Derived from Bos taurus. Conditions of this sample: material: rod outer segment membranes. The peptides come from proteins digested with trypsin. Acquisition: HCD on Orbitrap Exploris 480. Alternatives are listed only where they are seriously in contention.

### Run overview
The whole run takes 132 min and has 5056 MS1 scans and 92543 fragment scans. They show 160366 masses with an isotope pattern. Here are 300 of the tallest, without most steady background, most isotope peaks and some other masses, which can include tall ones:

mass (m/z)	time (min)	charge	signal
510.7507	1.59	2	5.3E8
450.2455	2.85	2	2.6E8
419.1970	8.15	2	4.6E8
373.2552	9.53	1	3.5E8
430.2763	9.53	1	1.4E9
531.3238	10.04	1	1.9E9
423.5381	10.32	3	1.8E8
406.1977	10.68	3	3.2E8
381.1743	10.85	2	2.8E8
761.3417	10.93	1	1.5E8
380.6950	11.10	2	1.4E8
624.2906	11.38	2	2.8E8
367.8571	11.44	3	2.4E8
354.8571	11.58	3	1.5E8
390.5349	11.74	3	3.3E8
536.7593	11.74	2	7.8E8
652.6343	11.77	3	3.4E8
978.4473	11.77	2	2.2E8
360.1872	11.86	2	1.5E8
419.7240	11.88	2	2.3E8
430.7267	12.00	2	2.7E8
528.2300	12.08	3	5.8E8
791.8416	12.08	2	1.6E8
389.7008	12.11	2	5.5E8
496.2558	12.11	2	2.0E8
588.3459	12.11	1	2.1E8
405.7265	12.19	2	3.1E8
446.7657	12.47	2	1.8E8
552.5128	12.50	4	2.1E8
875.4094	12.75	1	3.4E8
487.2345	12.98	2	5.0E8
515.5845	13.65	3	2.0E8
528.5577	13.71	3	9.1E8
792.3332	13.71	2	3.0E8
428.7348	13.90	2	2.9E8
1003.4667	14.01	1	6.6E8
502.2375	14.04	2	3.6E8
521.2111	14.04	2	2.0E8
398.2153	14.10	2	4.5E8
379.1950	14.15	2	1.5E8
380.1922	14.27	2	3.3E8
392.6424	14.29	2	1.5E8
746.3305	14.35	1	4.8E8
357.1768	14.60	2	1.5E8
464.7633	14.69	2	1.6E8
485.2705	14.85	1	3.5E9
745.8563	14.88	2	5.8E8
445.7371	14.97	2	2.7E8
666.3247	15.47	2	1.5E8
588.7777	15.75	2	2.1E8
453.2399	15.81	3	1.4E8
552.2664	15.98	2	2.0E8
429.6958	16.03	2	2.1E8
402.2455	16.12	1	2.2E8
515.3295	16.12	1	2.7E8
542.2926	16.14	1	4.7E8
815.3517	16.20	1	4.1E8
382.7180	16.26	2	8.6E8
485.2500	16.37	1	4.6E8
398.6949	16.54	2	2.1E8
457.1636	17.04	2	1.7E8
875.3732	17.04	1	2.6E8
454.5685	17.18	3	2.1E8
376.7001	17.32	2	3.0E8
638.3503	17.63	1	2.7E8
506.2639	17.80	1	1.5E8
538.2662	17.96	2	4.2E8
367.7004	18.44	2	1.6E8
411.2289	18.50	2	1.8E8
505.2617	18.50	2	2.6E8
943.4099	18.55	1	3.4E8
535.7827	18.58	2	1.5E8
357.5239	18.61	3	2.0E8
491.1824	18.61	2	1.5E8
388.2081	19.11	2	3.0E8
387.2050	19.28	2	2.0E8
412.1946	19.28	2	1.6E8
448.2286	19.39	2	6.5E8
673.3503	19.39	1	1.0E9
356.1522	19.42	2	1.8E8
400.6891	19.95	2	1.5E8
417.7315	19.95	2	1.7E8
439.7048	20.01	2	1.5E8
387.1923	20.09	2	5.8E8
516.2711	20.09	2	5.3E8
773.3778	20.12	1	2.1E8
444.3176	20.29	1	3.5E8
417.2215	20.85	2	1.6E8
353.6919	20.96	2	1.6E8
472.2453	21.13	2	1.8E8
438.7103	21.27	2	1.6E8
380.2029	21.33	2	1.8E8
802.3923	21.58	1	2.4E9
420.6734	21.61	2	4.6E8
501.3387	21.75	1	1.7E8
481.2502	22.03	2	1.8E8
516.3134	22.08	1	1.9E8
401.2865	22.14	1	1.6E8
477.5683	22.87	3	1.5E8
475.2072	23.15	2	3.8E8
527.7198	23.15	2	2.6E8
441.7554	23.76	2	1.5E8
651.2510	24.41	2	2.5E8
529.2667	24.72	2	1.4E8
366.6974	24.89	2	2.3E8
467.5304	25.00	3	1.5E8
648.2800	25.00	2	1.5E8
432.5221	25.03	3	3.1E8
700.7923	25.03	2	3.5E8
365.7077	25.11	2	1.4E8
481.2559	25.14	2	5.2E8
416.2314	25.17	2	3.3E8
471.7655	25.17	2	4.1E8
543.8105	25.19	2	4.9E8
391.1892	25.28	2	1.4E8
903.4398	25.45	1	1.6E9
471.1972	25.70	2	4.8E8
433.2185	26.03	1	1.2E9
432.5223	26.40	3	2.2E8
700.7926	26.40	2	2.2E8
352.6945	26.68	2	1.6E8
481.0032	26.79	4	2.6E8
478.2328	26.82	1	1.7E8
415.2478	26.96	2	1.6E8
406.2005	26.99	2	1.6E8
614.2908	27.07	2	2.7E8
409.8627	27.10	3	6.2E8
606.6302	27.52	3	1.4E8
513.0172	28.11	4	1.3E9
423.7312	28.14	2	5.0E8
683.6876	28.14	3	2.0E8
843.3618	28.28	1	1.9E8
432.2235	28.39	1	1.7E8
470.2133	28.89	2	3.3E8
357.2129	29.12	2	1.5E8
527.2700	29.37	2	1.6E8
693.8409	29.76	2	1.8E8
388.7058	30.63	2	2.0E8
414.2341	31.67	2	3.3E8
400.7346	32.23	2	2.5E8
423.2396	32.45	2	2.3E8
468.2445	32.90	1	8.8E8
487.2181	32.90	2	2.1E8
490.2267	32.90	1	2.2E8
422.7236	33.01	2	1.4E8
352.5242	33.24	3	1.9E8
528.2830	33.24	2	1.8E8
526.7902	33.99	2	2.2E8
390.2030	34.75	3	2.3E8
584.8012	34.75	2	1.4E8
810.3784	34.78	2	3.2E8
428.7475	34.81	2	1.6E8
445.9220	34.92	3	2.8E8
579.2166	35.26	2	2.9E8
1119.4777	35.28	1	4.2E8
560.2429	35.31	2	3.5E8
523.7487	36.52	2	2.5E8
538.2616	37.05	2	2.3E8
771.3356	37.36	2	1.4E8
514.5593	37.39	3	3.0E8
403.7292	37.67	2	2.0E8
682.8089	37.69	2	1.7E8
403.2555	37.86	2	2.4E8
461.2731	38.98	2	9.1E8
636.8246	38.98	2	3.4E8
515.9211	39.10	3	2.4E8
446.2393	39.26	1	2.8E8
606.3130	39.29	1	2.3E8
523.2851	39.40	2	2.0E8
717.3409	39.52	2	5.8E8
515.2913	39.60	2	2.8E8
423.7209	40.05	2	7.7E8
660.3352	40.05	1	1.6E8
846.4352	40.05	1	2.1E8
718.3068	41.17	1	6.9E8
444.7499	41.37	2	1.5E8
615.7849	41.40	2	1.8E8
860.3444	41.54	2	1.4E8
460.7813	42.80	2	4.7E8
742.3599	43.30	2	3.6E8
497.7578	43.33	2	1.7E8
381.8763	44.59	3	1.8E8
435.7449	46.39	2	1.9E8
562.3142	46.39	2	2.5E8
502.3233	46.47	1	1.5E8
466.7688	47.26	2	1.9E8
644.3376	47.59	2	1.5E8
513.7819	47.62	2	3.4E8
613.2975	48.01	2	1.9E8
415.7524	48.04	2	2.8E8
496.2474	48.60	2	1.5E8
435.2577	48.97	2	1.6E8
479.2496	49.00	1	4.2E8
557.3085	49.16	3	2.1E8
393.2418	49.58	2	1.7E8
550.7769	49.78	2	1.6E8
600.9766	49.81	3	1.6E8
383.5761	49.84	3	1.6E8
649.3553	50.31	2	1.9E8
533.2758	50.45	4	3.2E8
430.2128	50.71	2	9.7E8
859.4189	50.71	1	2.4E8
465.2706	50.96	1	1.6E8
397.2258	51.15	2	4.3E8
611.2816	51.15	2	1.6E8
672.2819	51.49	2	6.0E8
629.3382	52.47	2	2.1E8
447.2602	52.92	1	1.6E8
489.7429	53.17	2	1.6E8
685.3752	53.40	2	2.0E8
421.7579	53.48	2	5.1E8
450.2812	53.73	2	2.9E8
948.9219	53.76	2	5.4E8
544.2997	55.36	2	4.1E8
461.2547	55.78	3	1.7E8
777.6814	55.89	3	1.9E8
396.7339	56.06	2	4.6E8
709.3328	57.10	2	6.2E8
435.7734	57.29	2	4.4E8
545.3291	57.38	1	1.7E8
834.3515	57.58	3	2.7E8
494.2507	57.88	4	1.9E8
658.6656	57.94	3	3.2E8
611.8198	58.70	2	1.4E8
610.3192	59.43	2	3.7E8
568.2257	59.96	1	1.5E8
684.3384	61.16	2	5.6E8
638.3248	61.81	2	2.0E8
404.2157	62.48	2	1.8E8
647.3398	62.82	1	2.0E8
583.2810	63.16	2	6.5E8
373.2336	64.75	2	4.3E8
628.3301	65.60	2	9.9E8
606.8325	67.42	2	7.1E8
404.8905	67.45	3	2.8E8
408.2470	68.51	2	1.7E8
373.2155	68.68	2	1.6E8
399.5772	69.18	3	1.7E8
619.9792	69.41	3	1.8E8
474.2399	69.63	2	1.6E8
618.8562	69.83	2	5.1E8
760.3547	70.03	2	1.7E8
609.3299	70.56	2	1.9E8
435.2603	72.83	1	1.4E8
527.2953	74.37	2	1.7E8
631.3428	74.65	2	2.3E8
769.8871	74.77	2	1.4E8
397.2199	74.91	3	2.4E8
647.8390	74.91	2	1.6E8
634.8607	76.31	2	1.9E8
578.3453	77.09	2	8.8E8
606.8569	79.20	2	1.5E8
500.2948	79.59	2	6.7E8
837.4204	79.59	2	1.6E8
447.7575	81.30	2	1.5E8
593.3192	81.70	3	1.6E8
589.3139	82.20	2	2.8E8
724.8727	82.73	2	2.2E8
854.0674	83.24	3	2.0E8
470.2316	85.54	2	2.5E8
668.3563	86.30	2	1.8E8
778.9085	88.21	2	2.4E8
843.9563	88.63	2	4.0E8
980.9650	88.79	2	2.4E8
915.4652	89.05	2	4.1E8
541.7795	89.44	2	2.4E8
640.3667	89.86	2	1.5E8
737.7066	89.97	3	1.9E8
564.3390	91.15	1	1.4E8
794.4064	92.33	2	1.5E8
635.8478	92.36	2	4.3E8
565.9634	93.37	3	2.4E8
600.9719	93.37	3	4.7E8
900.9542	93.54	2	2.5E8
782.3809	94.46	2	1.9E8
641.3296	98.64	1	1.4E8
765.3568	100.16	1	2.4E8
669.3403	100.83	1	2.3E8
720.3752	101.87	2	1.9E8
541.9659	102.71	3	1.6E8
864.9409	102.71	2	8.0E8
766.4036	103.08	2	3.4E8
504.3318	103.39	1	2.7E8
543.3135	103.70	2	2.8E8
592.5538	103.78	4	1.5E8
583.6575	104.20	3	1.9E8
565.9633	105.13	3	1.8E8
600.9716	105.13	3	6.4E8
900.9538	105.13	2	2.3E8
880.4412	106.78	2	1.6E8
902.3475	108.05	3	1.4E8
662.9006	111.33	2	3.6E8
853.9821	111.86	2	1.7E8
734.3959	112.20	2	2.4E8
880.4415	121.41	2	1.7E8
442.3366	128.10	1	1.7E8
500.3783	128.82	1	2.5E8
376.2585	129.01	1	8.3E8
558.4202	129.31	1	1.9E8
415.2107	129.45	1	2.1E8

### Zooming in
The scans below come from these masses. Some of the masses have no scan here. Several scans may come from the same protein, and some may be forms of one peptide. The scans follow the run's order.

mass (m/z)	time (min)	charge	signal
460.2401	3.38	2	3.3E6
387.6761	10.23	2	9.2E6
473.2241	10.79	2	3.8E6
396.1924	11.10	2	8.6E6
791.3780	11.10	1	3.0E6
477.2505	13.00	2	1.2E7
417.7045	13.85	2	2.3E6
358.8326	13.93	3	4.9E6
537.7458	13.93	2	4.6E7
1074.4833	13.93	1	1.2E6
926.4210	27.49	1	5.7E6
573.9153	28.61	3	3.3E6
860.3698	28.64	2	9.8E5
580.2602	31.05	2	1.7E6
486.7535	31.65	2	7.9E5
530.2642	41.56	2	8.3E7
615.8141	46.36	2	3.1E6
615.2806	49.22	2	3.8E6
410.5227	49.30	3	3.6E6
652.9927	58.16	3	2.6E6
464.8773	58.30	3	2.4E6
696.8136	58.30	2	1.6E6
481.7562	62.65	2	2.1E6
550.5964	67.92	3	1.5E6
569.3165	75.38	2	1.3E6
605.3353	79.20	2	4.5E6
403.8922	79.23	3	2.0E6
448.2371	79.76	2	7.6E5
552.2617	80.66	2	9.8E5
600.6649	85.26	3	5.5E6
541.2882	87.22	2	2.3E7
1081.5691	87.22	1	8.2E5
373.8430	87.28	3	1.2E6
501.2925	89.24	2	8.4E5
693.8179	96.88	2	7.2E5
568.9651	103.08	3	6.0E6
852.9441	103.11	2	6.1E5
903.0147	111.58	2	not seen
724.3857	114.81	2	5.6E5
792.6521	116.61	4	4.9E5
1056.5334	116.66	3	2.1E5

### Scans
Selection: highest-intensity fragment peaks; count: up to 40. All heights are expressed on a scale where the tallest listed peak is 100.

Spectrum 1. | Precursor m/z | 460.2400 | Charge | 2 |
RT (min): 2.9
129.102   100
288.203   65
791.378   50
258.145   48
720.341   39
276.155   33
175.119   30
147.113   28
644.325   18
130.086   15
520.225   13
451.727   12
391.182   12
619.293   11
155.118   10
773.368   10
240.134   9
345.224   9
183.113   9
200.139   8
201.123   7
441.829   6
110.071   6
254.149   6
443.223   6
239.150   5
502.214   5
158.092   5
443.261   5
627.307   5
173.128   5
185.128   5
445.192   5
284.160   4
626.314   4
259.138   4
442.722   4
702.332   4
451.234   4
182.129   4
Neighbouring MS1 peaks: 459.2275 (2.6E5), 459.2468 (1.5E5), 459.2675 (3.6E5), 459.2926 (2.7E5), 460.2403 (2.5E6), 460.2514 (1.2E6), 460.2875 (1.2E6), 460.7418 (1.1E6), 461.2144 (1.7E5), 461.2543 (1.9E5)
What each peak is: y1 +K at 147.113, y2 +E at 276.155, y3 +D at 391.182, y4 +E at 520.225, y5 +V at 619.293, y6 +T at 720.341, y7 +A at 791.378, b2 +KA at 200.139, b6 at 644.325, b7 +E at 773.368, y1-H2O at 129.102, y1-NH3 at 130.086, y2-H2O at 258.145, y4-H2O at 502.214, y6-H2O at 702.332, b2-H2O at 182.129, b2-NH3 at 183.113, b3-NH3 at 284.160, b6-H2O at 626.314, precursor-H2O^2 at 451.234, precursor-NH3^2 at 451.727, int TV-CO at 173.128, int TV at 201.123, int TVED at 445.192
Putative peptide: KATVEDEK - near certain, 99%
Source protein: Heat shock cognate 71 kDa protein (HSPA8, P19120)

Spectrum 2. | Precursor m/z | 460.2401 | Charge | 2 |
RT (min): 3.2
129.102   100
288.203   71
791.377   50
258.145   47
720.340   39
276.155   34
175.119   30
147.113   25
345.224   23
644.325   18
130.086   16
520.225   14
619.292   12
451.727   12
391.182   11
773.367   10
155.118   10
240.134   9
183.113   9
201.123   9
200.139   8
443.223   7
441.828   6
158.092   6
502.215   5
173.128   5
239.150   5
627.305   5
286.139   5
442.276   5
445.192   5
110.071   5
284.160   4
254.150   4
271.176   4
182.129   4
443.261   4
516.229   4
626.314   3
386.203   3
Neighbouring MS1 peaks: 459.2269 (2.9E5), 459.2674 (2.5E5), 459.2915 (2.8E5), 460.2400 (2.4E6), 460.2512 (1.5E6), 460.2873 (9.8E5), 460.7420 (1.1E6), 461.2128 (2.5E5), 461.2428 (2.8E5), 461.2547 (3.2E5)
The same precursor as scan 1 and at about the same time. Recurring here: scan 1's b7, y1, y2, y3, y4, y5, y6 and y7.
What each peak is: y1 +K at 147.113, y2 +E at 276.155, y3 +D at 391.182, y4 +E at 520.225, y5 +V at 619.292, y6 +T at 720.340, y7 +A at 791.377, b2 +KA at 200.139, b6 at 644.325, b7 +E at 773.367, y1-H2O at 129.102, y1-NH3 at 130.086, y2-H2O at 258.145, y4-H2O at 502.215, b2-H2O at 182.129, b2-NH3 at 183.113, b3-NH3 at 284.160, b6-H2O at 626.314, precursor-NH3^2 at 451.727, int TV-CO at 173.128, int TV at 201.123, int TVED at 445.192
Putative peptide: KATVEDEK - near certain, 99%
Source protein: Heat shock cognate 71 kDa protein (HSPA8, P19120)

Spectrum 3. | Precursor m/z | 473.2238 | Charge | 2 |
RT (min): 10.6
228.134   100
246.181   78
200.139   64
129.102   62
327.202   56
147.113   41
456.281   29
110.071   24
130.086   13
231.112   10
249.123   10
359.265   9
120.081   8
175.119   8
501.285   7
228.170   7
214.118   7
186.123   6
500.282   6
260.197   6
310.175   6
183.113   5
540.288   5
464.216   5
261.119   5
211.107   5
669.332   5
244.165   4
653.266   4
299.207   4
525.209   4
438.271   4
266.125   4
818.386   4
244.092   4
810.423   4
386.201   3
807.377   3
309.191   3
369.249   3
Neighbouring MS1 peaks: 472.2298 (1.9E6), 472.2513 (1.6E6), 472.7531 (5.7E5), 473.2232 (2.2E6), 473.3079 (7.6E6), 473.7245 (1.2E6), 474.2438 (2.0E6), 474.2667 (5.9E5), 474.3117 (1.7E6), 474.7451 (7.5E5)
What each peak is: y1 +K at 147.113, y4 +HQQ at 540.288, y5 +E at 669.332, y1-H2O at 129.102, y1-NH3 at 130.086, y3-NH3 at 386.201, b4-H2O at 525.209, b5-H2O at 653.266, a2 at 249.123, precursor-H2O^2 at 464.216, imm. H at 110.071, imm. F at 120.081
Putative peptide: EFEHQQK - likely, 80%
Source protein: Heat shock cognate 71 kDa protein (HSPA8, P19120), if the peptide is right

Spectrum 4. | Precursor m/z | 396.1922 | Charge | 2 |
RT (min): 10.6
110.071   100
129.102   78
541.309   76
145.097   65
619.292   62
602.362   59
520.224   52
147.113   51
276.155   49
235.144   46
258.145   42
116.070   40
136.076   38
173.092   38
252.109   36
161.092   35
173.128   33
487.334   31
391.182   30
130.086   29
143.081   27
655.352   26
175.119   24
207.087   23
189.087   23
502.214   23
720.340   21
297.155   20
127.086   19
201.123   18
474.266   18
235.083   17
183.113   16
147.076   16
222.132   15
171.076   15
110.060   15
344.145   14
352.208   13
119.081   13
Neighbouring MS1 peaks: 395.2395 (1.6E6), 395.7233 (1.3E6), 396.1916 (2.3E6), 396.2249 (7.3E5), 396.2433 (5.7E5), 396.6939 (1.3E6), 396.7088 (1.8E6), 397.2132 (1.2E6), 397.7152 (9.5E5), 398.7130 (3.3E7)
Compared with scan 1, the neutral mass is about 128.10 Da lighter. Shared peaks include that scan's y1, y2, y3, y4, y5 and y6.
What each peak is: y1 +K at 147.113, y2 +E at 276.155, y3 +D at 391.182, y4 +E at 520.224, y5 +V at 619.292, y6 +T at 720.340, b2 +AT at 173.092, y1-H2O at 129.102, y1-NH3 at 130.086, y2-H2O at 258.145, y4-H2O at 502.214, a2 at 145.097, int VED at 344.145
Putative peptide: ATVEDEK - near certain, 99%
Source protein: Heat shock cognate 71 kDa protein (HSPA8, P19120)

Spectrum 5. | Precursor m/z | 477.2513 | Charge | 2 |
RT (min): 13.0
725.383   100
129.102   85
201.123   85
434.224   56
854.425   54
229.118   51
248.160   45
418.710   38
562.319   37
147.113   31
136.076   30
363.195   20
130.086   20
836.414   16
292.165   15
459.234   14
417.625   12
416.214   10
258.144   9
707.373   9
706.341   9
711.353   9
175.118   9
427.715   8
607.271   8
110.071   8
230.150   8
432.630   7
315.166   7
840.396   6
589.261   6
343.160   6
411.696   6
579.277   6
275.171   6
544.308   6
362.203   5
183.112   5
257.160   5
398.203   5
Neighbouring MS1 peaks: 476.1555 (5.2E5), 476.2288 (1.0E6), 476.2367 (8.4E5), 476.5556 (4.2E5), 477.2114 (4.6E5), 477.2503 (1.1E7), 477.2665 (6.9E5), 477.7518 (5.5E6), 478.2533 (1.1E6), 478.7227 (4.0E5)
What each peak is: y1 +K at 147.113, y2 +T at 248.160, y4 +GE at 434.224, y5 +K at 562.319, y6 +Y at 725.383, y6^2 at 363.195, y7 +E at 854.425, y7^2 at 427.715, b2 +VE at 229.118, b6 at 706.341, y1-H2O at 129.102, y1-NH3 at 130.086, y2-H2O at 230.150, y4-H2O at 416.214, y5-H2O at 544.308, y6-H2O at 707.373, y7-H2O at 836.414, y7-H2O^2 at 418.710, a2 at 201.123, int YK at 292.165, int KGE at 315.166, imm. Y at 136.076
Putative peptide: VEYKGETK - near certain, 99%
Source protein: Heat shock cognate 71 kDa protein (HSPA8, P19120)

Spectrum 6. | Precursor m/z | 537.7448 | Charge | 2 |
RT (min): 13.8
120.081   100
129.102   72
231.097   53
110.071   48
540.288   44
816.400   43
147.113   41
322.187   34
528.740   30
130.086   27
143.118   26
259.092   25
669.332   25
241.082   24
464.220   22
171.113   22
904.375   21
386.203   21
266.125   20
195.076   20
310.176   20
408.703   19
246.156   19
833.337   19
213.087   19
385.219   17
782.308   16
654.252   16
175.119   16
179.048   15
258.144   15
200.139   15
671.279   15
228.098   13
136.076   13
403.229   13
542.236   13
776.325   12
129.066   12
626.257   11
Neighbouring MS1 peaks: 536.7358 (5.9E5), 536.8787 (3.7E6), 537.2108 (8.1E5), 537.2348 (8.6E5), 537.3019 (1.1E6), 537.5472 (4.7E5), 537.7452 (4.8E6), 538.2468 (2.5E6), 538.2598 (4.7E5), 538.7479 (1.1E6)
What each peak is: y1 +K at 147.113, y3 +QQ at 403.229, y4 +H at 540.288, y5 +E at 669.332, y6 +F at 816.400, y6^2 at 408.703, b2 +EE at 259.092, y1-H2O at 129.102, y1-NH3 at 130.086, y2-NH3 at 258.144, y3-H2O at 385.219, y3-NH3 at 386.203, y7-H2O^2 at 464.220, b2-H2O at 241.082, b5-H2O at 654.252, b6-H2O at 782.308, a2 at 231.097, precursor-H2O^2 at 528.740, int HQ at 266.125, int FEHQ at 542.236, imm. H at 110.071, imm. F at 120.081
Putative peptide: EEFEHQQK - near certain, 99%
Source protein: Heat shock cognate 71 kDa protein (HSPA8, P19120)

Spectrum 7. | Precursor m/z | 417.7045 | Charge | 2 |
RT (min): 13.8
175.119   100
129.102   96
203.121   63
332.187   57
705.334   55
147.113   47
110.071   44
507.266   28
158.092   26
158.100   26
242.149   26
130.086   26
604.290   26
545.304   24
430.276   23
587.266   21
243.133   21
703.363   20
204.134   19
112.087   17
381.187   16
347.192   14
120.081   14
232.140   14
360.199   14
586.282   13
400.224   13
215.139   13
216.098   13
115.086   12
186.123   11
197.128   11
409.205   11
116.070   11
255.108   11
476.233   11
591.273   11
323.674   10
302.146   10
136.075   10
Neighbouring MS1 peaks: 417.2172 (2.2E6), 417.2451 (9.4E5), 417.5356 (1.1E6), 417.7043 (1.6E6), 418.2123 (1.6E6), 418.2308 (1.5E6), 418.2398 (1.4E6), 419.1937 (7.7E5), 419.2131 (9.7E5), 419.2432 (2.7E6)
What each peak is: y1 +K at 147.113, y3 +AE at 347.192, y4 +E at 476.233, y5 +Q at 604.290, y6 +V at 703.363, y1-H2O at 129.102, y1-NH3 at 130.086, y5-H2O at 586.282, y5-NH3 at 587.266, a2 at 203.121
Putative peptide: MVQEAEK - very likely, 95%
Source protein: Heat shock cognate 71 kDa protein (HSPA8, P19120) (or a close relative)

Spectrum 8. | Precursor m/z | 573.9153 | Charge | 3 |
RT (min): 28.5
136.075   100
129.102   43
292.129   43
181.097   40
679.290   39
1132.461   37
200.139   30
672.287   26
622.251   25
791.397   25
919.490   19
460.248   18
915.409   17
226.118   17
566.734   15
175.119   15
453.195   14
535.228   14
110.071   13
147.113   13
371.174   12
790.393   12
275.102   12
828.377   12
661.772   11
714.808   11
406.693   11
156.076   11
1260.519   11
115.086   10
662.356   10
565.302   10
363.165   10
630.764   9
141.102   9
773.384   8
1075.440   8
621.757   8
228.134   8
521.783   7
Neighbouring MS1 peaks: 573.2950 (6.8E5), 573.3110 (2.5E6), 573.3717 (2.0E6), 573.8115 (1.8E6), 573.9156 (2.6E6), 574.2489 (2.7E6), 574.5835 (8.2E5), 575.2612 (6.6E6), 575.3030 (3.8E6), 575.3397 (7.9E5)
What each peak is: y1 +R at 175.119, y4 +EC(cam)A at 535.228, y5 +H at 672.287, y7 +GV at 828.377, y8 +S at 915.409, y9 +C(cam) at 1075.440, y10 +G at 1132.461, y10^2 at 566.734, y11 +Q at 1260.519, y11^2 at 630.764, y12^2 +P at 679.290, y12^3 at 453.195, y13^2 +A at 714.808, b2 +YQ at 292.129, b3 +A at 363.165, y11-H2O^2 at 621.757, y11-NH3^2 at 622.251, b2-NH3 at 275.102, int PQ at 226.118, imm. H at 110.071, imm. Y at 136.075
Putative peptide: YQAPQGC(cam)SGVHEC(cam)AR - near certain, 99%
Source protein: Pre-B-cell leukemia transcription factor-interacting protein 1 (PBXIP1, A6QLY7)

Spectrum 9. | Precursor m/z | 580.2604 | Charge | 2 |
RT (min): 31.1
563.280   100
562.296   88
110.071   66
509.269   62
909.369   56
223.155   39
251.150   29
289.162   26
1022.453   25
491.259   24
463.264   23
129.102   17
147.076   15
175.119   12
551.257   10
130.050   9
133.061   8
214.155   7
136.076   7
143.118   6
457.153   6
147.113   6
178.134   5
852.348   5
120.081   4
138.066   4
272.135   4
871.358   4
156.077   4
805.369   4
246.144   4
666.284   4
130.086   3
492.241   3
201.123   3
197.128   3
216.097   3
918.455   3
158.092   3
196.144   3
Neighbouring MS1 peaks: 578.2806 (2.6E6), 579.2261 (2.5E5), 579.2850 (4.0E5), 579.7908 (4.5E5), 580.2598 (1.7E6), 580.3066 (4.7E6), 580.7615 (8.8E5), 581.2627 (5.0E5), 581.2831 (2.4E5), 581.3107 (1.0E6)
What each peak is: y1 +R at 175.119, y2 +N at 289.162, y4 +FD at 551.257, y5 +D at 666.284, y7 +GE at 852.348, y8 +G at 909.369, y9 +L at 1022.453, b2 +HL at 251.150, b8 at 871.358, y1-NH3 at 158.092, y2-NH3 at 272.135, a2 at 223.155, imm. H at 110.071, imm. F at 120.081
Putative peptide: HLGGEDFDNR - near certain, 99%
Source protein: Heat shock cognate 71 kDa protein (HSPA8, P19120) (or a close relative)

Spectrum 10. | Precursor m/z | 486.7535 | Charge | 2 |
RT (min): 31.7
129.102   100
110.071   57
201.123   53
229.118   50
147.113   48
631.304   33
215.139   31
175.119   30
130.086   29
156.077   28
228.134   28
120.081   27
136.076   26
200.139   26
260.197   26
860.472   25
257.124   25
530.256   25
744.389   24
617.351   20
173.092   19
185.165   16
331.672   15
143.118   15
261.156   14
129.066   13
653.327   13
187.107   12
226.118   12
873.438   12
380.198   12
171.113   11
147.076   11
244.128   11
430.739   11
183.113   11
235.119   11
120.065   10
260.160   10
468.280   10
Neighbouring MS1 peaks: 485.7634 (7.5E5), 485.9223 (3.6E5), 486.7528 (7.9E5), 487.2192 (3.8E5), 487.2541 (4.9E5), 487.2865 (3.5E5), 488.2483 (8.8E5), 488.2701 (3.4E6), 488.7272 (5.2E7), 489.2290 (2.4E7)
What each peak is: y1 +K at 147.113, y2 +N at 261.156, y5 +GPD at 530.256, y6 +T at 631.304, y7 +I at 744.389, y8 +E at 873.438, b2 +VE at 229.118, y1-H2O at 129.102, y1-NH3 at 130.086, y2-NH3 at 244.128, a2 at 201.123
Putative peptide: VEITGPDNK - near certain, 99%
Source protein: RNP24 (TMED2, C3V9V7)

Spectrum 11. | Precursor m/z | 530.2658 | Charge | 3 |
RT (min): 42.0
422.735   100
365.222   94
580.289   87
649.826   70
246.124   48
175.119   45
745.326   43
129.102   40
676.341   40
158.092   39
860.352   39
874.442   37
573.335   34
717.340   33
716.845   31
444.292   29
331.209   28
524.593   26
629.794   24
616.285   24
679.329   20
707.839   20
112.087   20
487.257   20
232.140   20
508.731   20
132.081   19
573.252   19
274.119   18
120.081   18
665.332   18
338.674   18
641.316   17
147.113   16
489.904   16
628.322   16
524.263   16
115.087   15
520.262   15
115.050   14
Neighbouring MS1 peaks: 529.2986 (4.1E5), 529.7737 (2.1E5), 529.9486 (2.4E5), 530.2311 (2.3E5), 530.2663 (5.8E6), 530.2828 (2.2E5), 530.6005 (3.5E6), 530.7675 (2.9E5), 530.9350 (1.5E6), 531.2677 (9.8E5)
What each peak is: y1 +R at 175.119, y2 +G at 232.140, y3 +V at 331.209, y4 +L at 444.292, y5 +E at 573.335, y6^2 +R at 365.222, y7^2 +D at 422.735, y8^2 +E at 487.257, y10^2 +GE at 580.289, b2 +SW at 274.119, b5 +RGE at 616.285, b6 +E at 745.326, b7 +D at 860.352, b8^2 +R at 508.731, b9^2 +E at 573.252, b10^2 +L at 629.794, b11^2 +V at 679.329, b12^2 +G at 707.839, y1-NH3 at 158.092, y11-NH3^2 at 649.826, a2 at 246.124, precursor-H2O^3 at 524.263, precursor-NH3^3 at 524.593, imm. R-NH3 at 112.087
Putative peptide: SWRGEEDRELVGR - near certain, 99%
Source protein: Pre-B-cell leukemia transcription factor-interacting protein 1 (PBXIP1, A6QLY7)

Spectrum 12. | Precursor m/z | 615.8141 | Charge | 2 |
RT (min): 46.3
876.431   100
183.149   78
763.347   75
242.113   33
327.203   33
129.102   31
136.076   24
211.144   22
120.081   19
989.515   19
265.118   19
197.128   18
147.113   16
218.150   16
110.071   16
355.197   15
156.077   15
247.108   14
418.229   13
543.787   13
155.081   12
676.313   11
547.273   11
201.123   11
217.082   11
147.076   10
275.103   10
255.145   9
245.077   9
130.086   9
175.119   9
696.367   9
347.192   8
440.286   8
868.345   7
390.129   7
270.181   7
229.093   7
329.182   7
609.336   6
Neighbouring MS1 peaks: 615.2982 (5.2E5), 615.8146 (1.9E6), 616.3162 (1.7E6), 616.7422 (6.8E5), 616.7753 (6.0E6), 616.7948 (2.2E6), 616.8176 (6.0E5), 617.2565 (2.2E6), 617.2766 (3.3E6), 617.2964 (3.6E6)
What each peak is: y1 +K at 147.113, y2 +A at 218.150, y3 +E at 347.192, y4 +A at 418.229, y5 +E at 547.273, y6 +E at 676.313, y7 +S at 763.347, y8 +L at 876.431, y9 +I at 989.515, y10^2 +P at 543.787, b3 +SGP at 242.113, b4 +I at 355.197, y1-H2O at 129.102, y1-NH3 at 130.086, y2-NH3 at 201.123, y3-H2O at 329.182, a4 at 327.203, int GP at 155.081, int PI-CO at 183.149, int PI at 211.144, int SE at 217.082
Putative peptide: SGPILSEEAEAK - near certain, 99%
Source protein: Pre-B-cell leukemia transcription factor-interacting protein 1 (PBXIP1, A6QLY7)

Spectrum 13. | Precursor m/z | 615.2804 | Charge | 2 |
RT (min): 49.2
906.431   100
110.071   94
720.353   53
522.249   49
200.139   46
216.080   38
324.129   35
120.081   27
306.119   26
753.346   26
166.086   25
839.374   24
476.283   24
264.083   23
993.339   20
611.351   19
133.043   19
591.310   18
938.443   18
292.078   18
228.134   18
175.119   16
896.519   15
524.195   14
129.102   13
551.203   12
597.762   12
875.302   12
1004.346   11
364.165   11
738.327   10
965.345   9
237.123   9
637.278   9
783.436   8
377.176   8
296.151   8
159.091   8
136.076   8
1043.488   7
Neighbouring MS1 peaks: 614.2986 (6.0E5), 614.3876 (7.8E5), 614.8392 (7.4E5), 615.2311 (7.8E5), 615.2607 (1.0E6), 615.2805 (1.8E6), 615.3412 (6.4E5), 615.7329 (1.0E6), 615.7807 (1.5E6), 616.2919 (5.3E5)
What each peak is: y1 +R at 175.119, y4 +LTS at 476.283, y5 +D at 591.310, y6 +E at 720.353, y7 +W at 906.431, y8 +H at 1043.488, y8^2 at 522.249, b3 +GEH at 324.129, b3-H2O at 306.119, imm. H at 110.071, imm. W at 159.091
Putative peptide: GEHWEDLTSR - near certain, 99%
Source protein: V-type proton ATPase subunit S1 (ATP6AP1, P40682)

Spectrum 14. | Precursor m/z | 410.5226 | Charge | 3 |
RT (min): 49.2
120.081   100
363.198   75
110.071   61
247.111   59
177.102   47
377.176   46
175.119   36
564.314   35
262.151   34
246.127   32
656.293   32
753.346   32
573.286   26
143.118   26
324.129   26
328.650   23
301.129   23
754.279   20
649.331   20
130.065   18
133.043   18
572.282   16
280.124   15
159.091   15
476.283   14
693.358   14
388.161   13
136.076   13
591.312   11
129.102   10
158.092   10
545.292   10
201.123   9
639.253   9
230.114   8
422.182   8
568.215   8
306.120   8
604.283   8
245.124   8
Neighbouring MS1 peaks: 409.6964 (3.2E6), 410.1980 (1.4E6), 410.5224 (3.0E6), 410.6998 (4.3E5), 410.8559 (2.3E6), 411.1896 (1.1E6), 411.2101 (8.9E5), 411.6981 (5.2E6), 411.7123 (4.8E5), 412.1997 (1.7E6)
The same neutral mass as scan 13, at another charge and at about the same time. Recurring here: scan 13's b3, y1, y4 and y5.
What each peak is: y1 +R at 175.119, y2 +S at 262.151, y3 +T at 363.198, y4 +L at 476.283, y5 +D at 591.312, b3 +GEH at 324.129, b5 +WE at 639.253, b6 +D at 754.279, y1-NH3 at 158.092, y2-NH3 at 245.124, b3-H2O at 306.120, int HWED at 568.215, imm. H at 110.071, imm. W at 159.091
Putative peptide: GEHWEDLTSR - near certain, 99%
Source protein: V-type proton ATPase subunit S1 (ATP6AP1, P40682)

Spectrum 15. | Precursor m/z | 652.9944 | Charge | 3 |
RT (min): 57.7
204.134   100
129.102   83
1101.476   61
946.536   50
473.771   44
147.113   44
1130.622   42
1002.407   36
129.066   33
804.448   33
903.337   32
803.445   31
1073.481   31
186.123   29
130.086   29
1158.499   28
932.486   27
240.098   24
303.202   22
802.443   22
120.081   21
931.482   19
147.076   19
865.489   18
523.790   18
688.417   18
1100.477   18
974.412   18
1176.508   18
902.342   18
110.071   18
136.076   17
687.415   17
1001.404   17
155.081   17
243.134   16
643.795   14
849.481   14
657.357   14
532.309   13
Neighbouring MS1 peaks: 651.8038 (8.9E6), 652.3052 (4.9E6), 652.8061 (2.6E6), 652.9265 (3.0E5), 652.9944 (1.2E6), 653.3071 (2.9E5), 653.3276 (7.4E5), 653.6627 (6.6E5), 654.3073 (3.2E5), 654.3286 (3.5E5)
What each peak is: y1 +K at 147.113, y4 +EQK at 532.309, y7 +GFL at 849.481, y8 +P at 946.536, y8^2 at 473.771, y10 +PS at 1130.622, y1-H2O at 129.102, y1-NH3 at 130.086, b2-H2O at 240.098, imm. F at 120.081
Putative peptide: EQGPTGQEPSPGFLEQKK - very likely, 90%
Source protein: Pre-B-cell leukemia transcription factor-interacting protein 1 (PBXIP1, A6QLY7)

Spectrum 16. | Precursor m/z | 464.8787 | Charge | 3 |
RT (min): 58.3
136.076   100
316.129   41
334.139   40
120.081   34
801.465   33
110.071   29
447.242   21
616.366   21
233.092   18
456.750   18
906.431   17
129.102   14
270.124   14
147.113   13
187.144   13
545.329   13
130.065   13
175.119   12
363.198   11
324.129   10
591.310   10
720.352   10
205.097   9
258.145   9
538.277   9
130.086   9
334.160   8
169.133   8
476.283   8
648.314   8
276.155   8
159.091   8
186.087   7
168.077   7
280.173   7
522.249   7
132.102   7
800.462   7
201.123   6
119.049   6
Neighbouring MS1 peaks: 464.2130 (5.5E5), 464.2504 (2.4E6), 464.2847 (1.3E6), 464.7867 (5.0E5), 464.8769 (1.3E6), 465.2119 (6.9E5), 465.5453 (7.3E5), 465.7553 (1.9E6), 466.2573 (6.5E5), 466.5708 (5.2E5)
Against scan 13, the neutral mass is about 163.07 Da heavier. The peaks in common include that scan's y1, y4, y5, y6, y7 and y8^2.
What each peak is: y1 +R at 175.119, y3 +TS at 363.198, y4 +L at 476.283, y5 +D at 591.310, y6 +E at 720.352, y7 +W at 906.431, y8^2 +H at 522.249, int GEH at 324.129, imm. H at 110.071, imm. Y at 136.076, imm. W at 159.091
Putative peptide: YGEHWEDLTSR - near certain, 98%
Source protein: V-type proton ATPase subunit S1 (ATP6AP1, P40682)

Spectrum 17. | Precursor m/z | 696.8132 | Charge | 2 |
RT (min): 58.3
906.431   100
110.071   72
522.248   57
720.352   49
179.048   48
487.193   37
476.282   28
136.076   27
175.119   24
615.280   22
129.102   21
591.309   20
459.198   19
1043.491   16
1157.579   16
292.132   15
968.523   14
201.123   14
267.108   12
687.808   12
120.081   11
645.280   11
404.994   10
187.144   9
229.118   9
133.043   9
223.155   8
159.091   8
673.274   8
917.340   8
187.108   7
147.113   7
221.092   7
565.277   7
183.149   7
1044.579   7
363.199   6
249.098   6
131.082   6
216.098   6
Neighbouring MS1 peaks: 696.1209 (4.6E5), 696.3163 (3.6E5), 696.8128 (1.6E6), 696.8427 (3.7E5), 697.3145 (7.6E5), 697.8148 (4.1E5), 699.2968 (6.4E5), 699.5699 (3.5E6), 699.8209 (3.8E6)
The same neutral mass as scan 16, in a different charge state and at about the same time. Shared peaks include that scan's y1, y3, y4, y5, y6, y7 and y8^2.
What each peak is: y1 +R at 175.119, y3 +TS at 363.199, y4 +L at 476.282, y5 +D at 591.309, y6 +E at 720.352, y7 +W at 906.431, y8 +H at 1043.491, y8^2 at 522.248, y10^2 +GE at 615.280, b2 +YG at 221.092, b4 +EH at 487.193, b5 +W at 673.274, b7 +ED at 917.340, a4 at 459.198, a5 at 645.280, precursor-H2O^2 at 687.808, int DL-CO at 201.123, int DL at 229.118, int EH-H2O at 249.098, int EH at 267.108, imm. H at 110.071, imm. Y at 136.076, imm. W at 159.091
Putative peptide: YGEHWEDLTSR - near certain, 99%
Source protein: V-type proton ATPase subunit S1 (ATP6AP1, P40682)

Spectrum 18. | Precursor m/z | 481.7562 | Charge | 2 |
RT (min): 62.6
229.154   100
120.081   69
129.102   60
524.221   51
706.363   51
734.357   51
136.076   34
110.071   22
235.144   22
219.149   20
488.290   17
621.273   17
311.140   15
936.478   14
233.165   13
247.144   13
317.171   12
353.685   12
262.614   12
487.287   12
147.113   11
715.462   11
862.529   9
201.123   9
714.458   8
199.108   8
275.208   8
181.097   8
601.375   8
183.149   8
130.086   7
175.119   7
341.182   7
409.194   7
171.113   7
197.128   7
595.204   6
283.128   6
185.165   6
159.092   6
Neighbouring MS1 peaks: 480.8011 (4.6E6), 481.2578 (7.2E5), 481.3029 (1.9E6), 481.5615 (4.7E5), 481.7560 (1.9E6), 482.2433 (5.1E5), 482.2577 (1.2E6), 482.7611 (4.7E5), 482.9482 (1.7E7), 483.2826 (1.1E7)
What each peak is: y2 +PL at 229.154, b3 +DRH at 409.194, b4 +D at 524.221, b4^2 at 262.614, b5 +P at 621.273, b5^2 at 311.140, b6 +L at 734.357, a6 at 706.363, imm. H at 110.071
Putative peptide: DRHDPLPL - very likely, 90%
Source protein: Pre-B-cell leukemia transcription factor-interacting protein 1 (PBXIP1, A6QLY7)

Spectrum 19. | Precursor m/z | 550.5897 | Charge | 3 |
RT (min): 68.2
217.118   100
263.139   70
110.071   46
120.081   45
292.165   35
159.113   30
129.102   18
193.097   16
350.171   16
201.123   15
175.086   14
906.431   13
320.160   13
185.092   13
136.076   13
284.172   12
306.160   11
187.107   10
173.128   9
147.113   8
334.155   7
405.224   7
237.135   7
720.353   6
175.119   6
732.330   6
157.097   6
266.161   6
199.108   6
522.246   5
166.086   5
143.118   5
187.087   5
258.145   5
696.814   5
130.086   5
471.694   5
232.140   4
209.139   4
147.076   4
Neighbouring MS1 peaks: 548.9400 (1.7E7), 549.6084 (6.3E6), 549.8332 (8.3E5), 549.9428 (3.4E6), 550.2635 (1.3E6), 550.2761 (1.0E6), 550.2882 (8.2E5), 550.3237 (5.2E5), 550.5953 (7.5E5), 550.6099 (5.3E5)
Relative to scan 16, this peptide measures about 257.13 Da heavier. Shared peaks include scan 16's y1, y6, y7 and y8^2.
What each peak is: y1 +R at 175.119, y6 at 720.353, y7 +W at 906.431, y8^2 +H at 522.246, y11^2 +YGE at 696.814, y12^2 +A at 732.330, b2 +SV at 187.107, b3 +A at 258.145, a2 at 159.113, imm. H at 110.071, imm. Y at 136.076
Putative peptide: SVAYGEHWEDLTSR - very likely, 90%
Source protein: V-type proton ATPase subunit S1 (ATP6AP1, P40682)

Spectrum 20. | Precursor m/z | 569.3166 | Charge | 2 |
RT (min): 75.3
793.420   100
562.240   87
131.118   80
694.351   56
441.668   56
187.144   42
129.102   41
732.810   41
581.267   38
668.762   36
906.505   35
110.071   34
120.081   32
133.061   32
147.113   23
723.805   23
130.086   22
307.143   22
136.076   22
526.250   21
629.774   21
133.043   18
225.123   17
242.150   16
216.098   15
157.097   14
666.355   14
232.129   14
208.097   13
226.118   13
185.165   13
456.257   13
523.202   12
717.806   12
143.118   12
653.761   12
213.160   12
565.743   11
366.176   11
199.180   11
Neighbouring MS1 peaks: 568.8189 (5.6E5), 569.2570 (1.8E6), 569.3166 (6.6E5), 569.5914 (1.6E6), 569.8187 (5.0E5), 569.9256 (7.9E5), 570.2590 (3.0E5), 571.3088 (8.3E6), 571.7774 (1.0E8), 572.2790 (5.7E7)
What each peak is: y2 +GG at 133.061, y3 +V at 232.129, b2 +SQ at 216.098, b5 +IHD at 581.267, b6 +I at 694.351, b7 +V at 793.420, b8 +L at 906.505, a6 at 666.355, int IHD at 366.176, imm. H at 110.071
Putative peptide: SQIHDIVLVGG - near certain, 99%
Source protein: Heat shock cognate 71 kDa protein (HSPA8, P19120)

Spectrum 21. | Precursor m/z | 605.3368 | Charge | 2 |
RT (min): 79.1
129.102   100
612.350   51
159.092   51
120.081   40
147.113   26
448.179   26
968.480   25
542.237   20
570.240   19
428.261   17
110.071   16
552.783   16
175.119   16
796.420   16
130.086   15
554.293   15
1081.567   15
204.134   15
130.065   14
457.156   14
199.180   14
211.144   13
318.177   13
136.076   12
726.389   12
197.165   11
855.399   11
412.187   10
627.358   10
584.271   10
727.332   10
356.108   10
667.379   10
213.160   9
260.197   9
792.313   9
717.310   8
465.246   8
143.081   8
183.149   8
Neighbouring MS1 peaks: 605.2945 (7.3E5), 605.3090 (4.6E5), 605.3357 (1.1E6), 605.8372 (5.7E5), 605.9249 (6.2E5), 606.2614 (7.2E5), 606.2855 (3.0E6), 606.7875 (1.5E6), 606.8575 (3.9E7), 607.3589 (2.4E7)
What each peak is: y1 +K at 147.113, y2 +G at 204.134, y3 +N at 318.177, y4 +F at 465.246, y7 +QDF at 855.399, y8 +L at 968.480, y9 +L at 1081.567, y1-H2O at 129.102, y1-NH3 at 130.086, imm. F at 120.081
Putative peptide: KLLQDFFNGK - near certain, 99%
Source protein: Heat shock cognate 71 kDa protein (HSPA8, P19120) (or a close relative)

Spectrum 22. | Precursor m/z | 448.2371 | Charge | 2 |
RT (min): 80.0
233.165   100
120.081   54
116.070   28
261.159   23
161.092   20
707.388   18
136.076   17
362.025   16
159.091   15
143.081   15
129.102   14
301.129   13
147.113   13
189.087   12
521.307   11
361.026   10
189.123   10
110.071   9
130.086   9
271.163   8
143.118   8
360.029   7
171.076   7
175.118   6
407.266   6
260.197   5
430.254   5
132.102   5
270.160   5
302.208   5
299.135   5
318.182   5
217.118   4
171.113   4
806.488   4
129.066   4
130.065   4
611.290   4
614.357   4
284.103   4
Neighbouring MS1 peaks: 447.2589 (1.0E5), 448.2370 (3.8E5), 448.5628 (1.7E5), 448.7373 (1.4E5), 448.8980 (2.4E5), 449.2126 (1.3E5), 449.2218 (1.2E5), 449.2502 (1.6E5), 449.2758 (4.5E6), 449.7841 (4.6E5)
What each peak is: y1 +K at 147.113, y2 +L at 260.197, y3 +F at 407.266, y4 +N at 521.307, y4^2 at 261.159, y5 +W at 707.388, b2 +ST at 189.087, y1-H2O at 129.102, y1-NH3 at 130.086, b2-H2O at 171.076, a2 at 161.092, imm. F at 120.081, imm. W at 159.091
Putative peptide: STWNFLK - near certain, 98%
Source protein: Peroxisomal biogenesis factor 3 (PEX3, A6H7C2)

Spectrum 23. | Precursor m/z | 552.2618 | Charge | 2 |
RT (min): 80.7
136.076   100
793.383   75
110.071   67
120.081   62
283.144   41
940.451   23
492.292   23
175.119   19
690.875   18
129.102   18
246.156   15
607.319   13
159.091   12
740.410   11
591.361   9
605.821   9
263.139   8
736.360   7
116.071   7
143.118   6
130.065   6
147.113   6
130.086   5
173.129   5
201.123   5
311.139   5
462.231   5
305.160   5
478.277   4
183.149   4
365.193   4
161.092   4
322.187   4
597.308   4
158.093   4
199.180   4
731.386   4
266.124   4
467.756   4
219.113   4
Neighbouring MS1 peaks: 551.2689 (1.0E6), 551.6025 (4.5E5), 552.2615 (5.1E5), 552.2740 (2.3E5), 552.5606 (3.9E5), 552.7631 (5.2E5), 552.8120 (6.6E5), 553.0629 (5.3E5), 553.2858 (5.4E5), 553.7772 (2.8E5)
What each peak is: y1 +R at 175.119, y2 +F at 322.187, y4 +GI at 492.292, y5 +D at 607.319, y6 +E at 736.360, y7 +G at 793.383, y8 +F at 940.451, b2 +YF at 311.139, y1-NH3 at 158.093, y2-NH3 at 305.160, a2 at 283.144, imm. F at 120.081, imm. Y at 136.076
Putative peptide: YFGEDGIFR - near certain, 99%
Source protein: Pre-B-cell leukemia transcription factor-interacting protein 1 (PBXIP1, A6QLY7)

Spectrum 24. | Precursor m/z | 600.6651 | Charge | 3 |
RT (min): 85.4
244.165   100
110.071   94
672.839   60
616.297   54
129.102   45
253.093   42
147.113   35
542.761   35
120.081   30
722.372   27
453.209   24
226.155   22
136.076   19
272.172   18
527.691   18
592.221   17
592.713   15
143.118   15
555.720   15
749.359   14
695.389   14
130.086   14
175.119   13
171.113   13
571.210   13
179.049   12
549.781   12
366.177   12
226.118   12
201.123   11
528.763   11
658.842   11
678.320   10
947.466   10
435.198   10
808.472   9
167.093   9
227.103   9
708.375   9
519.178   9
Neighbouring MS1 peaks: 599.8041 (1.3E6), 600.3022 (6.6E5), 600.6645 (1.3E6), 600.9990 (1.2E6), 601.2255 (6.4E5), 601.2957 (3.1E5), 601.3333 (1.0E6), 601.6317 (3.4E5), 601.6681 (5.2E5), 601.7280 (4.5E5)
What each peak is: y1 +K at 147.113, y2 +P at 244.165, b2 +HD at 253.093, b3 +I at 366.177, b4 +S at 453.209, b6 +PQ at 678.320, b7 +A at 749.359, b9 +PT at 947.466, b10^2 +H at 542.761, b11^2 +F at 616.297, b12^2 +L at 672.839, b13^2 +V at 722.372, y1-H2O at 129.102, y1-NH3 at 130.086, y2-H2O at 226.155, b4-H2O at 435.198, int IS at 201.123, int PQ at 226.118, int PTHFLV at 695.389, imm. H at 110.071, imm. F at 120.081
Putative peptide: HDISPQAPTHFLVIPK - near certain, 99%
Source protein: Adenosine 5'-monophosphoramidase HINT1 (HINT1, P62958)

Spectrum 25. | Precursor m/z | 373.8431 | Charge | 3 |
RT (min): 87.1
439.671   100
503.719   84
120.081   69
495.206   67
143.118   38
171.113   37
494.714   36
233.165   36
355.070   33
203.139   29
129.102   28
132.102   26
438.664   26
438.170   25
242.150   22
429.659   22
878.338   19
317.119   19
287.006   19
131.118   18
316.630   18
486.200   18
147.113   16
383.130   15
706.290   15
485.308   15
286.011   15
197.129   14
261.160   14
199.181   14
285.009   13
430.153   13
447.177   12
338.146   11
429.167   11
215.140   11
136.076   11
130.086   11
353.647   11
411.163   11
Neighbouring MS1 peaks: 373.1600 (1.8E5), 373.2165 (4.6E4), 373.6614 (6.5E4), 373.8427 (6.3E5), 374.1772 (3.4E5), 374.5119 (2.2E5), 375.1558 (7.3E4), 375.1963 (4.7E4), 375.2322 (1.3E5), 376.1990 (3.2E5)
What each peak is: y1 +K at 147.113, y7^2 at 447.177, y8^2 +L at 503.719, y1-H2O at 129.102, y1-NH3 at 130.086, y7-H2O^2 at 438.170, y7-NH3^2 at 438.664, y8-H2O^2 at 494.714, y8-NH3^2 at 495.206, a2 at 199.181, imm. F at 120.081
Putative peptide: LLQDFFNGK and a calcium ion in place of two protons (+37.947 Da), position not fixed by the fragments - long shot, 25%
Source protein: Heat shock cognate 71 kDa protein (HSPA8, P19120) (or a close relative), if the peptide is right

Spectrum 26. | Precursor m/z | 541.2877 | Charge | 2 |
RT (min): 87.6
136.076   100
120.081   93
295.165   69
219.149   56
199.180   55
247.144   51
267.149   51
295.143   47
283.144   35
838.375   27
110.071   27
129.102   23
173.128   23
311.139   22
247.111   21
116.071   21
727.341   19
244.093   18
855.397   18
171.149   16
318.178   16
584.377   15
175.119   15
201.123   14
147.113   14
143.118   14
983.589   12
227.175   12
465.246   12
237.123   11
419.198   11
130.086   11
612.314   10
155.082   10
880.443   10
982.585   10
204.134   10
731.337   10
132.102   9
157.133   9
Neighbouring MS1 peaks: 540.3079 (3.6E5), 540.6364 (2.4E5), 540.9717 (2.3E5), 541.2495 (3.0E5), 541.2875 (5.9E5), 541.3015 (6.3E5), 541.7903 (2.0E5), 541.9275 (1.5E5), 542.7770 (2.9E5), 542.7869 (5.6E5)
Against scan 21, this peptide measures about 128.10 Da lighter. Shared peaks include scan 21's y1, y2, y3, y4 and y7.
What each peak is: y1 +K at 147.113, y2 +G at 204.134, y3 +N at 318.178, y4 +F at 465.246, y5 +F at 612.314, y6 +D at 727.341, y7 +Q at 855.397, b2 +LL at 227.175, y1-H2O at 129.102, y1-NH3 at 130.086, y7-NH3 at 838.375, y7-H2O^2 at 419.198, a2 at 199.180, imm. F at 120.081
Putative peptide: LLQDFFNGK - near certain, 99%
Source protein: Heat shock cognate 71 kDa protein (HSPA8, P19120) (or a close relative)

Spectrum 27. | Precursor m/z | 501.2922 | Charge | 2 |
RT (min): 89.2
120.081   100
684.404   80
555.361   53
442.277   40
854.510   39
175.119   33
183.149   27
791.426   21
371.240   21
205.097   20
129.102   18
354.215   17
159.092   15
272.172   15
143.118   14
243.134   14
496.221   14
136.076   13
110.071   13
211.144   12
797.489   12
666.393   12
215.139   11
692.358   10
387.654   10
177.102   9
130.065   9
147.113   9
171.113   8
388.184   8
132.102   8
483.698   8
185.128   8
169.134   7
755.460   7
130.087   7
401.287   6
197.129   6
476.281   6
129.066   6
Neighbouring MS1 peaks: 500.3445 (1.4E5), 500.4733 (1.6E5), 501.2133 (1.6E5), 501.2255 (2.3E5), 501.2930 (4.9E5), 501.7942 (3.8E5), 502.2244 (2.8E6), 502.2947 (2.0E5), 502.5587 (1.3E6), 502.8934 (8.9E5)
What each peak is: y1 +R at 175.119, y3 +PV at 371.240, y4 +A at 442.277, y5 +L at 555.361, y6 +E at 684.404, y7 +I at 797.489, y8 +G at 854.510, b2 +FG at 205.097, y3-NH3 at 354.215, y6-H2O at 666.393, a2 at 177.102, int GI-CO at 143.118, int PV-CO at 169.134, int GI at 171.113, int LA at 185.128, int PV at 197.129, int IE-CO at 215.139, int IE at 243.134, imm. F at 120.081
Putative peptide: FGIELAPVR - near certain, 99%
Source protein: Pre-B-cell leukemia transcription factor-interacting protein 1 (PBXIP1, A6QLY7)

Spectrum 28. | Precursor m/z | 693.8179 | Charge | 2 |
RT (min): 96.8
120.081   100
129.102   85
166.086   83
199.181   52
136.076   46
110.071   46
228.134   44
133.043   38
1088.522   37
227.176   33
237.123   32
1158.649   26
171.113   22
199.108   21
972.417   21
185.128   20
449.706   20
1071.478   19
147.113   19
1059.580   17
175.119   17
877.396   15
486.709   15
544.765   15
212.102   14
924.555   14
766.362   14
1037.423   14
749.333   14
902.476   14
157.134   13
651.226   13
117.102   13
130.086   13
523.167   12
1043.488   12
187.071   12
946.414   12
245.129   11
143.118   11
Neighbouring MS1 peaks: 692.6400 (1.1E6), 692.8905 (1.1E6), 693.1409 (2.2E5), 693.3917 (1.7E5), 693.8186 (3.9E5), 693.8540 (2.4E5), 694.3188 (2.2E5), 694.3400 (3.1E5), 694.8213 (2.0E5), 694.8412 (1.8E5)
What each peak is: y1 +F at 166.086, y2 +A at 237.123, b2 +II at 227.176, b6 at 749.333, b7 +Q at 877.396, b8 +C(cam) at 1037.423, a2 at 199.181, int YEDD at 523.167, imm. F at 120.081, imm. C(cam) at 133.043, imm. Y at 136.076
Putative peptide: IIYEDDQC(cam)LAF - near certain, 99%
Source protein: Adenosine 5'-monophosphoramidase HINT1 (HINT1, P62958)

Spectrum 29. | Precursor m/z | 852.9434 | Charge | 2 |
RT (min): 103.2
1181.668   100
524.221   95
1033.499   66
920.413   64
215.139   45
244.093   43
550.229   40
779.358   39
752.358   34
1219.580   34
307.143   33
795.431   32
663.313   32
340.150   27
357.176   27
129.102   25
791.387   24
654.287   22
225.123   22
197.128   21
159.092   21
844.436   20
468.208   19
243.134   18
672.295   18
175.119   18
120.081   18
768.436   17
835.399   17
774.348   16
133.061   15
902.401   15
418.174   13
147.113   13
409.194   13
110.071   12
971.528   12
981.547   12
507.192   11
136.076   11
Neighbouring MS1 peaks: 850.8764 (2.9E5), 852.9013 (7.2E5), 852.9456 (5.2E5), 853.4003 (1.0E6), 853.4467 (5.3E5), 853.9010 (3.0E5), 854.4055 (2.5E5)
Against scan 18, the neutral mass is about 742.37 Da heavier. The peaks in common include that scan's b3 and b4. Moved by the same mass: that scan's y2 to 971.528 (y8 here).
What each peak is: y1 +R at 175.119, y8 at 971.528, y10 +PL at 1181.668, y13^2 +RHD at 795.431, b3 +DRH at 409.194, b4 +D at 524.221, b4-NH3 at 507.192, precursor-NH3^2 at 844.436, imm. H at 110.071, imm. W at 159.092
Putative peptide: DRHDPLPLWAELSR - very likely, 90%
Source protein: Pre-B-cell leukemia transcription factor-interacting protein 1 (PBXIP1, A6QLY7)

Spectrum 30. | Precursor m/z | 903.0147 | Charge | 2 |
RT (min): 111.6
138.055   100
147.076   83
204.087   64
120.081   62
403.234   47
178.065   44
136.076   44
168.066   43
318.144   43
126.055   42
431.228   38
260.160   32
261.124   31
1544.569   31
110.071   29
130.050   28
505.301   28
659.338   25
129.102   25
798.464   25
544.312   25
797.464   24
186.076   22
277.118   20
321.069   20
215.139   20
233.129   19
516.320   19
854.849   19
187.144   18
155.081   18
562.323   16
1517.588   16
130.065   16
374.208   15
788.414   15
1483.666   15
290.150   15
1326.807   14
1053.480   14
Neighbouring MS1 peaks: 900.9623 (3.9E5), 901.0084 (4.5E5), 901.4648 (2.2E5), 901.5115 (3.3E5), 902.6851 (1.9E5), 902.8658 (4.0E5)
What each peak is: y1-H2O at 129.102, imm. H at 110.071
Putative peptide: LGASPLHVDLATLQELK - toss-up, 60%
Source protein: V-type proton ATPase subunit S1 (ATP6AP1, P40682), if the peptide is right

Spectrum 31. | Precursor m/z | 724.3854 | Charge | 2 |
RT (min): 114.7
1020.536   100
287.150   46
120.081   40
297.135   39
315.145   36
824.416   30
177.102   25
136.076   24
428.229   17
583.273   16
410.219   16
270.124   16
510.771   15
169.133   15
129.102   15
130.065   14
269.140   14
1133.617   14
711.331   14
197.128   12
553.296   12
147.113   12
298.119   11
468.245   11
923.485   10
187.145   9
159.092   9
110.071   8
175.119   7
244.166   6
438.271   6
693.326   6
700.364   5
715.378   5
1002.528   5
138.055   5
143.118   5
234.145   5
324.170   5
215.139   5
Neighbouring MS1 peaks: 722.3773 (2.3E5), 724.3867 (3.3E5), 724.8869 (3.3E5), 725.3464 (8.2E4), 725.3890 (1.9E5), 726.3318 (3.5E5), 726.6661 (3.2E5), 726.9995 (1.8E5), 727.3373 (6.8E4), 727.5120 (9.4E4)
What each peak is: y1 +K at 147.113, y2 +S at 234.145, y4 +FS at 468.245, y5 +D at 583.273, y6 +Q at 711.331, y7 +L at 824.416, y8 +V at 923.485, y9 +P at 1020.536, y9^2 at 510.771, y10 +I at 1133.617, b2 +QW at 315.145, b3 +I at 428.229, y1-H2O at 129.102, y6-H2O at 693.326, y9-H2O at 1002.528, b2-H2O at 297.135, b2-NH3 at 298.119, b3-H2O at 410.219, a2 at 287.150, precursor-H2O^2 at 715.378, int PV-CO at 169.133, int PV at 197.128, int PVLQ at 438.271, int PVLQD at 553.296, int PVLQDF at 700.364, imm. F at 120.081, imm. W at 159.092
Putative peptide: QWIPVLQDFSSK - near certain, 99%
Source protein: Integrin alpha FG-GAP repeat containing 1 (ITFG1, Q2TBX9)

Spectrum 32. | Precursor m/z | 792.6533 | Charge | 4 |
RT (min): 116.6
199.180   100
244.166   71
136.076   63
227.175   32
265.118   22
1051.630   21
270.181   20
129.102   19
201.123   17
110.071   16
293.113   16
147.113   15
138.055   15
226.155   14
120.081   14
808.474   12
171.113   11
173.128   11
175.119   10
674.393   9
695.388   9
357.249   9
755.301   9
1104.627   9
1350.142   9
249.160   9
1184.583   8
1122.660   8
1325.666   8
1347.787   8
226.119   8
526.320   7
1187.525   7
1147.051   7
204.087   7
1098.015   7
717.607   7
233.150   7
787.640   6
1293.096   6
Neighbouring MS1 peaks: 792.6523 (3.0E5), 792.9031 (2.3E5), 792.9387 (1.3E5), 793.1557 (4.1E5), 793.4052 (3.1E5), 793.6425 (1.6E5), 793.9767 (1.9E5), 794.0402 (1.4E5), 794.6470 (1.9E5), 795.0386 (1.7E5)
What each peak is: y1 +K at 147.113, y2 +P at 244.166, y3 +I at 357.249, y9 at 1051.630, y9^2 at 526.320, y10 +A at 1122.660, y12 +PQ at 1347.787, y12^2 at 674.393, b2 +II at 227.175, y1-H2O at 129.102, y2-H2O at 226.155, a2 at 199.180, int IS-CO at 173.128, int IS at 201.123, int PQ at 226.119, int YE-CO at 265.118, int YE at 293.113, int PTHFLV at 695.388, imm. H at 110.071, imm. F at 120.081, imm. Y at 136.076
Putative peptide: IIYEDDQC(cam)LAFHDISPQAPTHFLVIPK - very likely, 90%
Source protein: Adenosine 5'-monophosphoramidase HINT1 (HINT1, P62958)

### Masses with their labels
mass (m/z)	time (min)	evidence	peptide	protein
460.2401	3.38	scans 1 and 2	KATVEDEK	HSPA8
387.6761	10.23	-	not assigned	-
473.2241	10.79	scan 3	EFEHQQK (uncertain)	HSPA8, if the peptide is right
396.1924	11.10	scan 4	ATVEDEK	HSPA8
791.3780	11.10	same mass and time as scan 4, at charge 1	ATVEDEK	HSPA8
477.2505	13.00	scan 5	VEYKGETK	HSPA8
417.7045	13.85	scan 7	MVQEAEK	HSPA8 (or a close relative)
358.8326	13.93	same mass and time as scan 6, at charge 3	EEFEHQQK	HSPA8
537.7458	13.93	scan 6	EEFEHQQK	HSPA8
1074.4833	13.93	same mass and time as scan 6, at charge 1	EEFEHQQK	HSPA8
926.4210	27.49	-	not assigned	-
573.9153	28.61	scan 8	YQAPQGC(cam)SGVHEC(cam)AR	PBXIP1
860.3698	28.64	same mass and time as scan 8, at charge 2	YQAPQGC(cam)SGVHEC(cam)AR	PBXIP1
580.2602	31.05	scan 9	HLGGEDFDNR	HSPA8 (or a close relative)
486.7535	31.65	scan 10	VEITGPDNK	TMED2
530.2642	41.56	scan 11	SWRGEEDRELVGR	PBXIP1
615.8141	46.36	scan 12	SGPILSEEAEAK	PBXIP1
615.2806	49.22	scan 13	GEHWEDLTSR	ATP6AP1
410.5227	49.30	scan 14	GEHWEDLTSR	ATP6AP1
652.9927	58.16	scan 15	EQGPTGQEPSPGFLEQKK	PBXIP1
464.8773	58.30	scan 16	YGEHWEDLTSR	ATP6AP1
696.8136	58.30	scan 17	YGEHWEDLTSR	ATP6AP1
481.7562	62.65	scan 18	DRHDPLPL	PBXIP1
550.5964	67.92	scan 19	SVAYGEHWEDLTSR	ATP6AP1
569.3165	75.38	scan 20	SQIHDIVLVGG	HSPA8
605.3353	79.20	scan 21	KLLQDFFNGK	HSPA8 (or a close relative)
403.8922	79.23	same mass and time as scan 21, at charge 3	KLLQDFFNGK	HSPA8 (or a close relative)
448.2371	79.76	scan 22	STWNFLK	PEX3
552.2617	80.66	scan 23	YFGEDGIFR	PBXIP1
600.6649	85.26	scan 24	HDISPQAPTHFLVIPK	HINT1
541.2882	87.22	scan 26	LLQDFFNGK	HSPA8 (or a close relative)
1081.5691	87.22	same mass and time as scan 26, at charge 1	LLQDFFNGK	HSPA8 (or a close relative)
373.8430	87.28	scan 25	LLQDFFNGK and a calcium ion in place of two protons (+37.947 Da), position not fixed by the fragments (only a guess)	HSPA8 (or a close relative), if the peptide is right
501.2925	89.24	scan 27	FGIELAPVR	PBXIP1
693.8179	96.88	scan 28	IIYEDDQC(cam)LAF	HINT1
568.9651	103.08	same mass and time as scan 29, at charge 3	DRHDPLPLWAELSR	PBXIP1
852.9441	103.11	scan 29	DRHDPLPLWAELSR	PBXIP1
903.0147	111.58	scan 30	LGASPLHVDLATLQELK (uncertain)	ATP6AP1, if the peptide is right
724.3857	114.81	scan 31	QWIPVLQDFSSK	ITFG1
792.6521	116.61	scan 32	IIYEDDQC(cam)LAFHDISPQAPTHFLVIPK	HINT1
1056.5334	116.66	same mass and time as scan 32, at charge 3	IIYEDDQC(cam)LAFHDISPQAPTHFLVIPK	HINT1

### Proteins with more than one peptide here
- Scans 1, 2, 4, 5, 6, 7, 9, 20, 21 and 26: 9 peptides of Heat shock cognate 71 kDa protein (HSPA8, P19120). These scans cover residues 105-112, 227-236, 329-339, 348-357, 518-524, 550-557 and 590-597 of its 650 residues. 4 of the peptides could also come from a close relative. Scans 3 and 25 may belong here too.
- Scans 8, 11, 12, 15, 18, 23, 27 and 29: 8 peptides of Pre-B-cell leukemia transcription factor-interacting protein 1 (PBXIP1, A6QLY7). These scans cover residues 70-81, 371-388, 505-517, 567-580, 583-597, 604-612 and 643-651 of its 727 residues.
- Scans 13, 14, 16, 17 and 19: 3 peptides of V-type proton ATPase subunit S1 (ATP6AP1, P40682). These scans cover residues 273-286 of its 468 residues. Scan 30 may belong here too.
- Scans 24, 28 and 32: 3 peptides of Adenosine 5'-monophosphoramidase HINT1 (HINT1, P62958). These scans cover residues 31-57 of its 126 residues.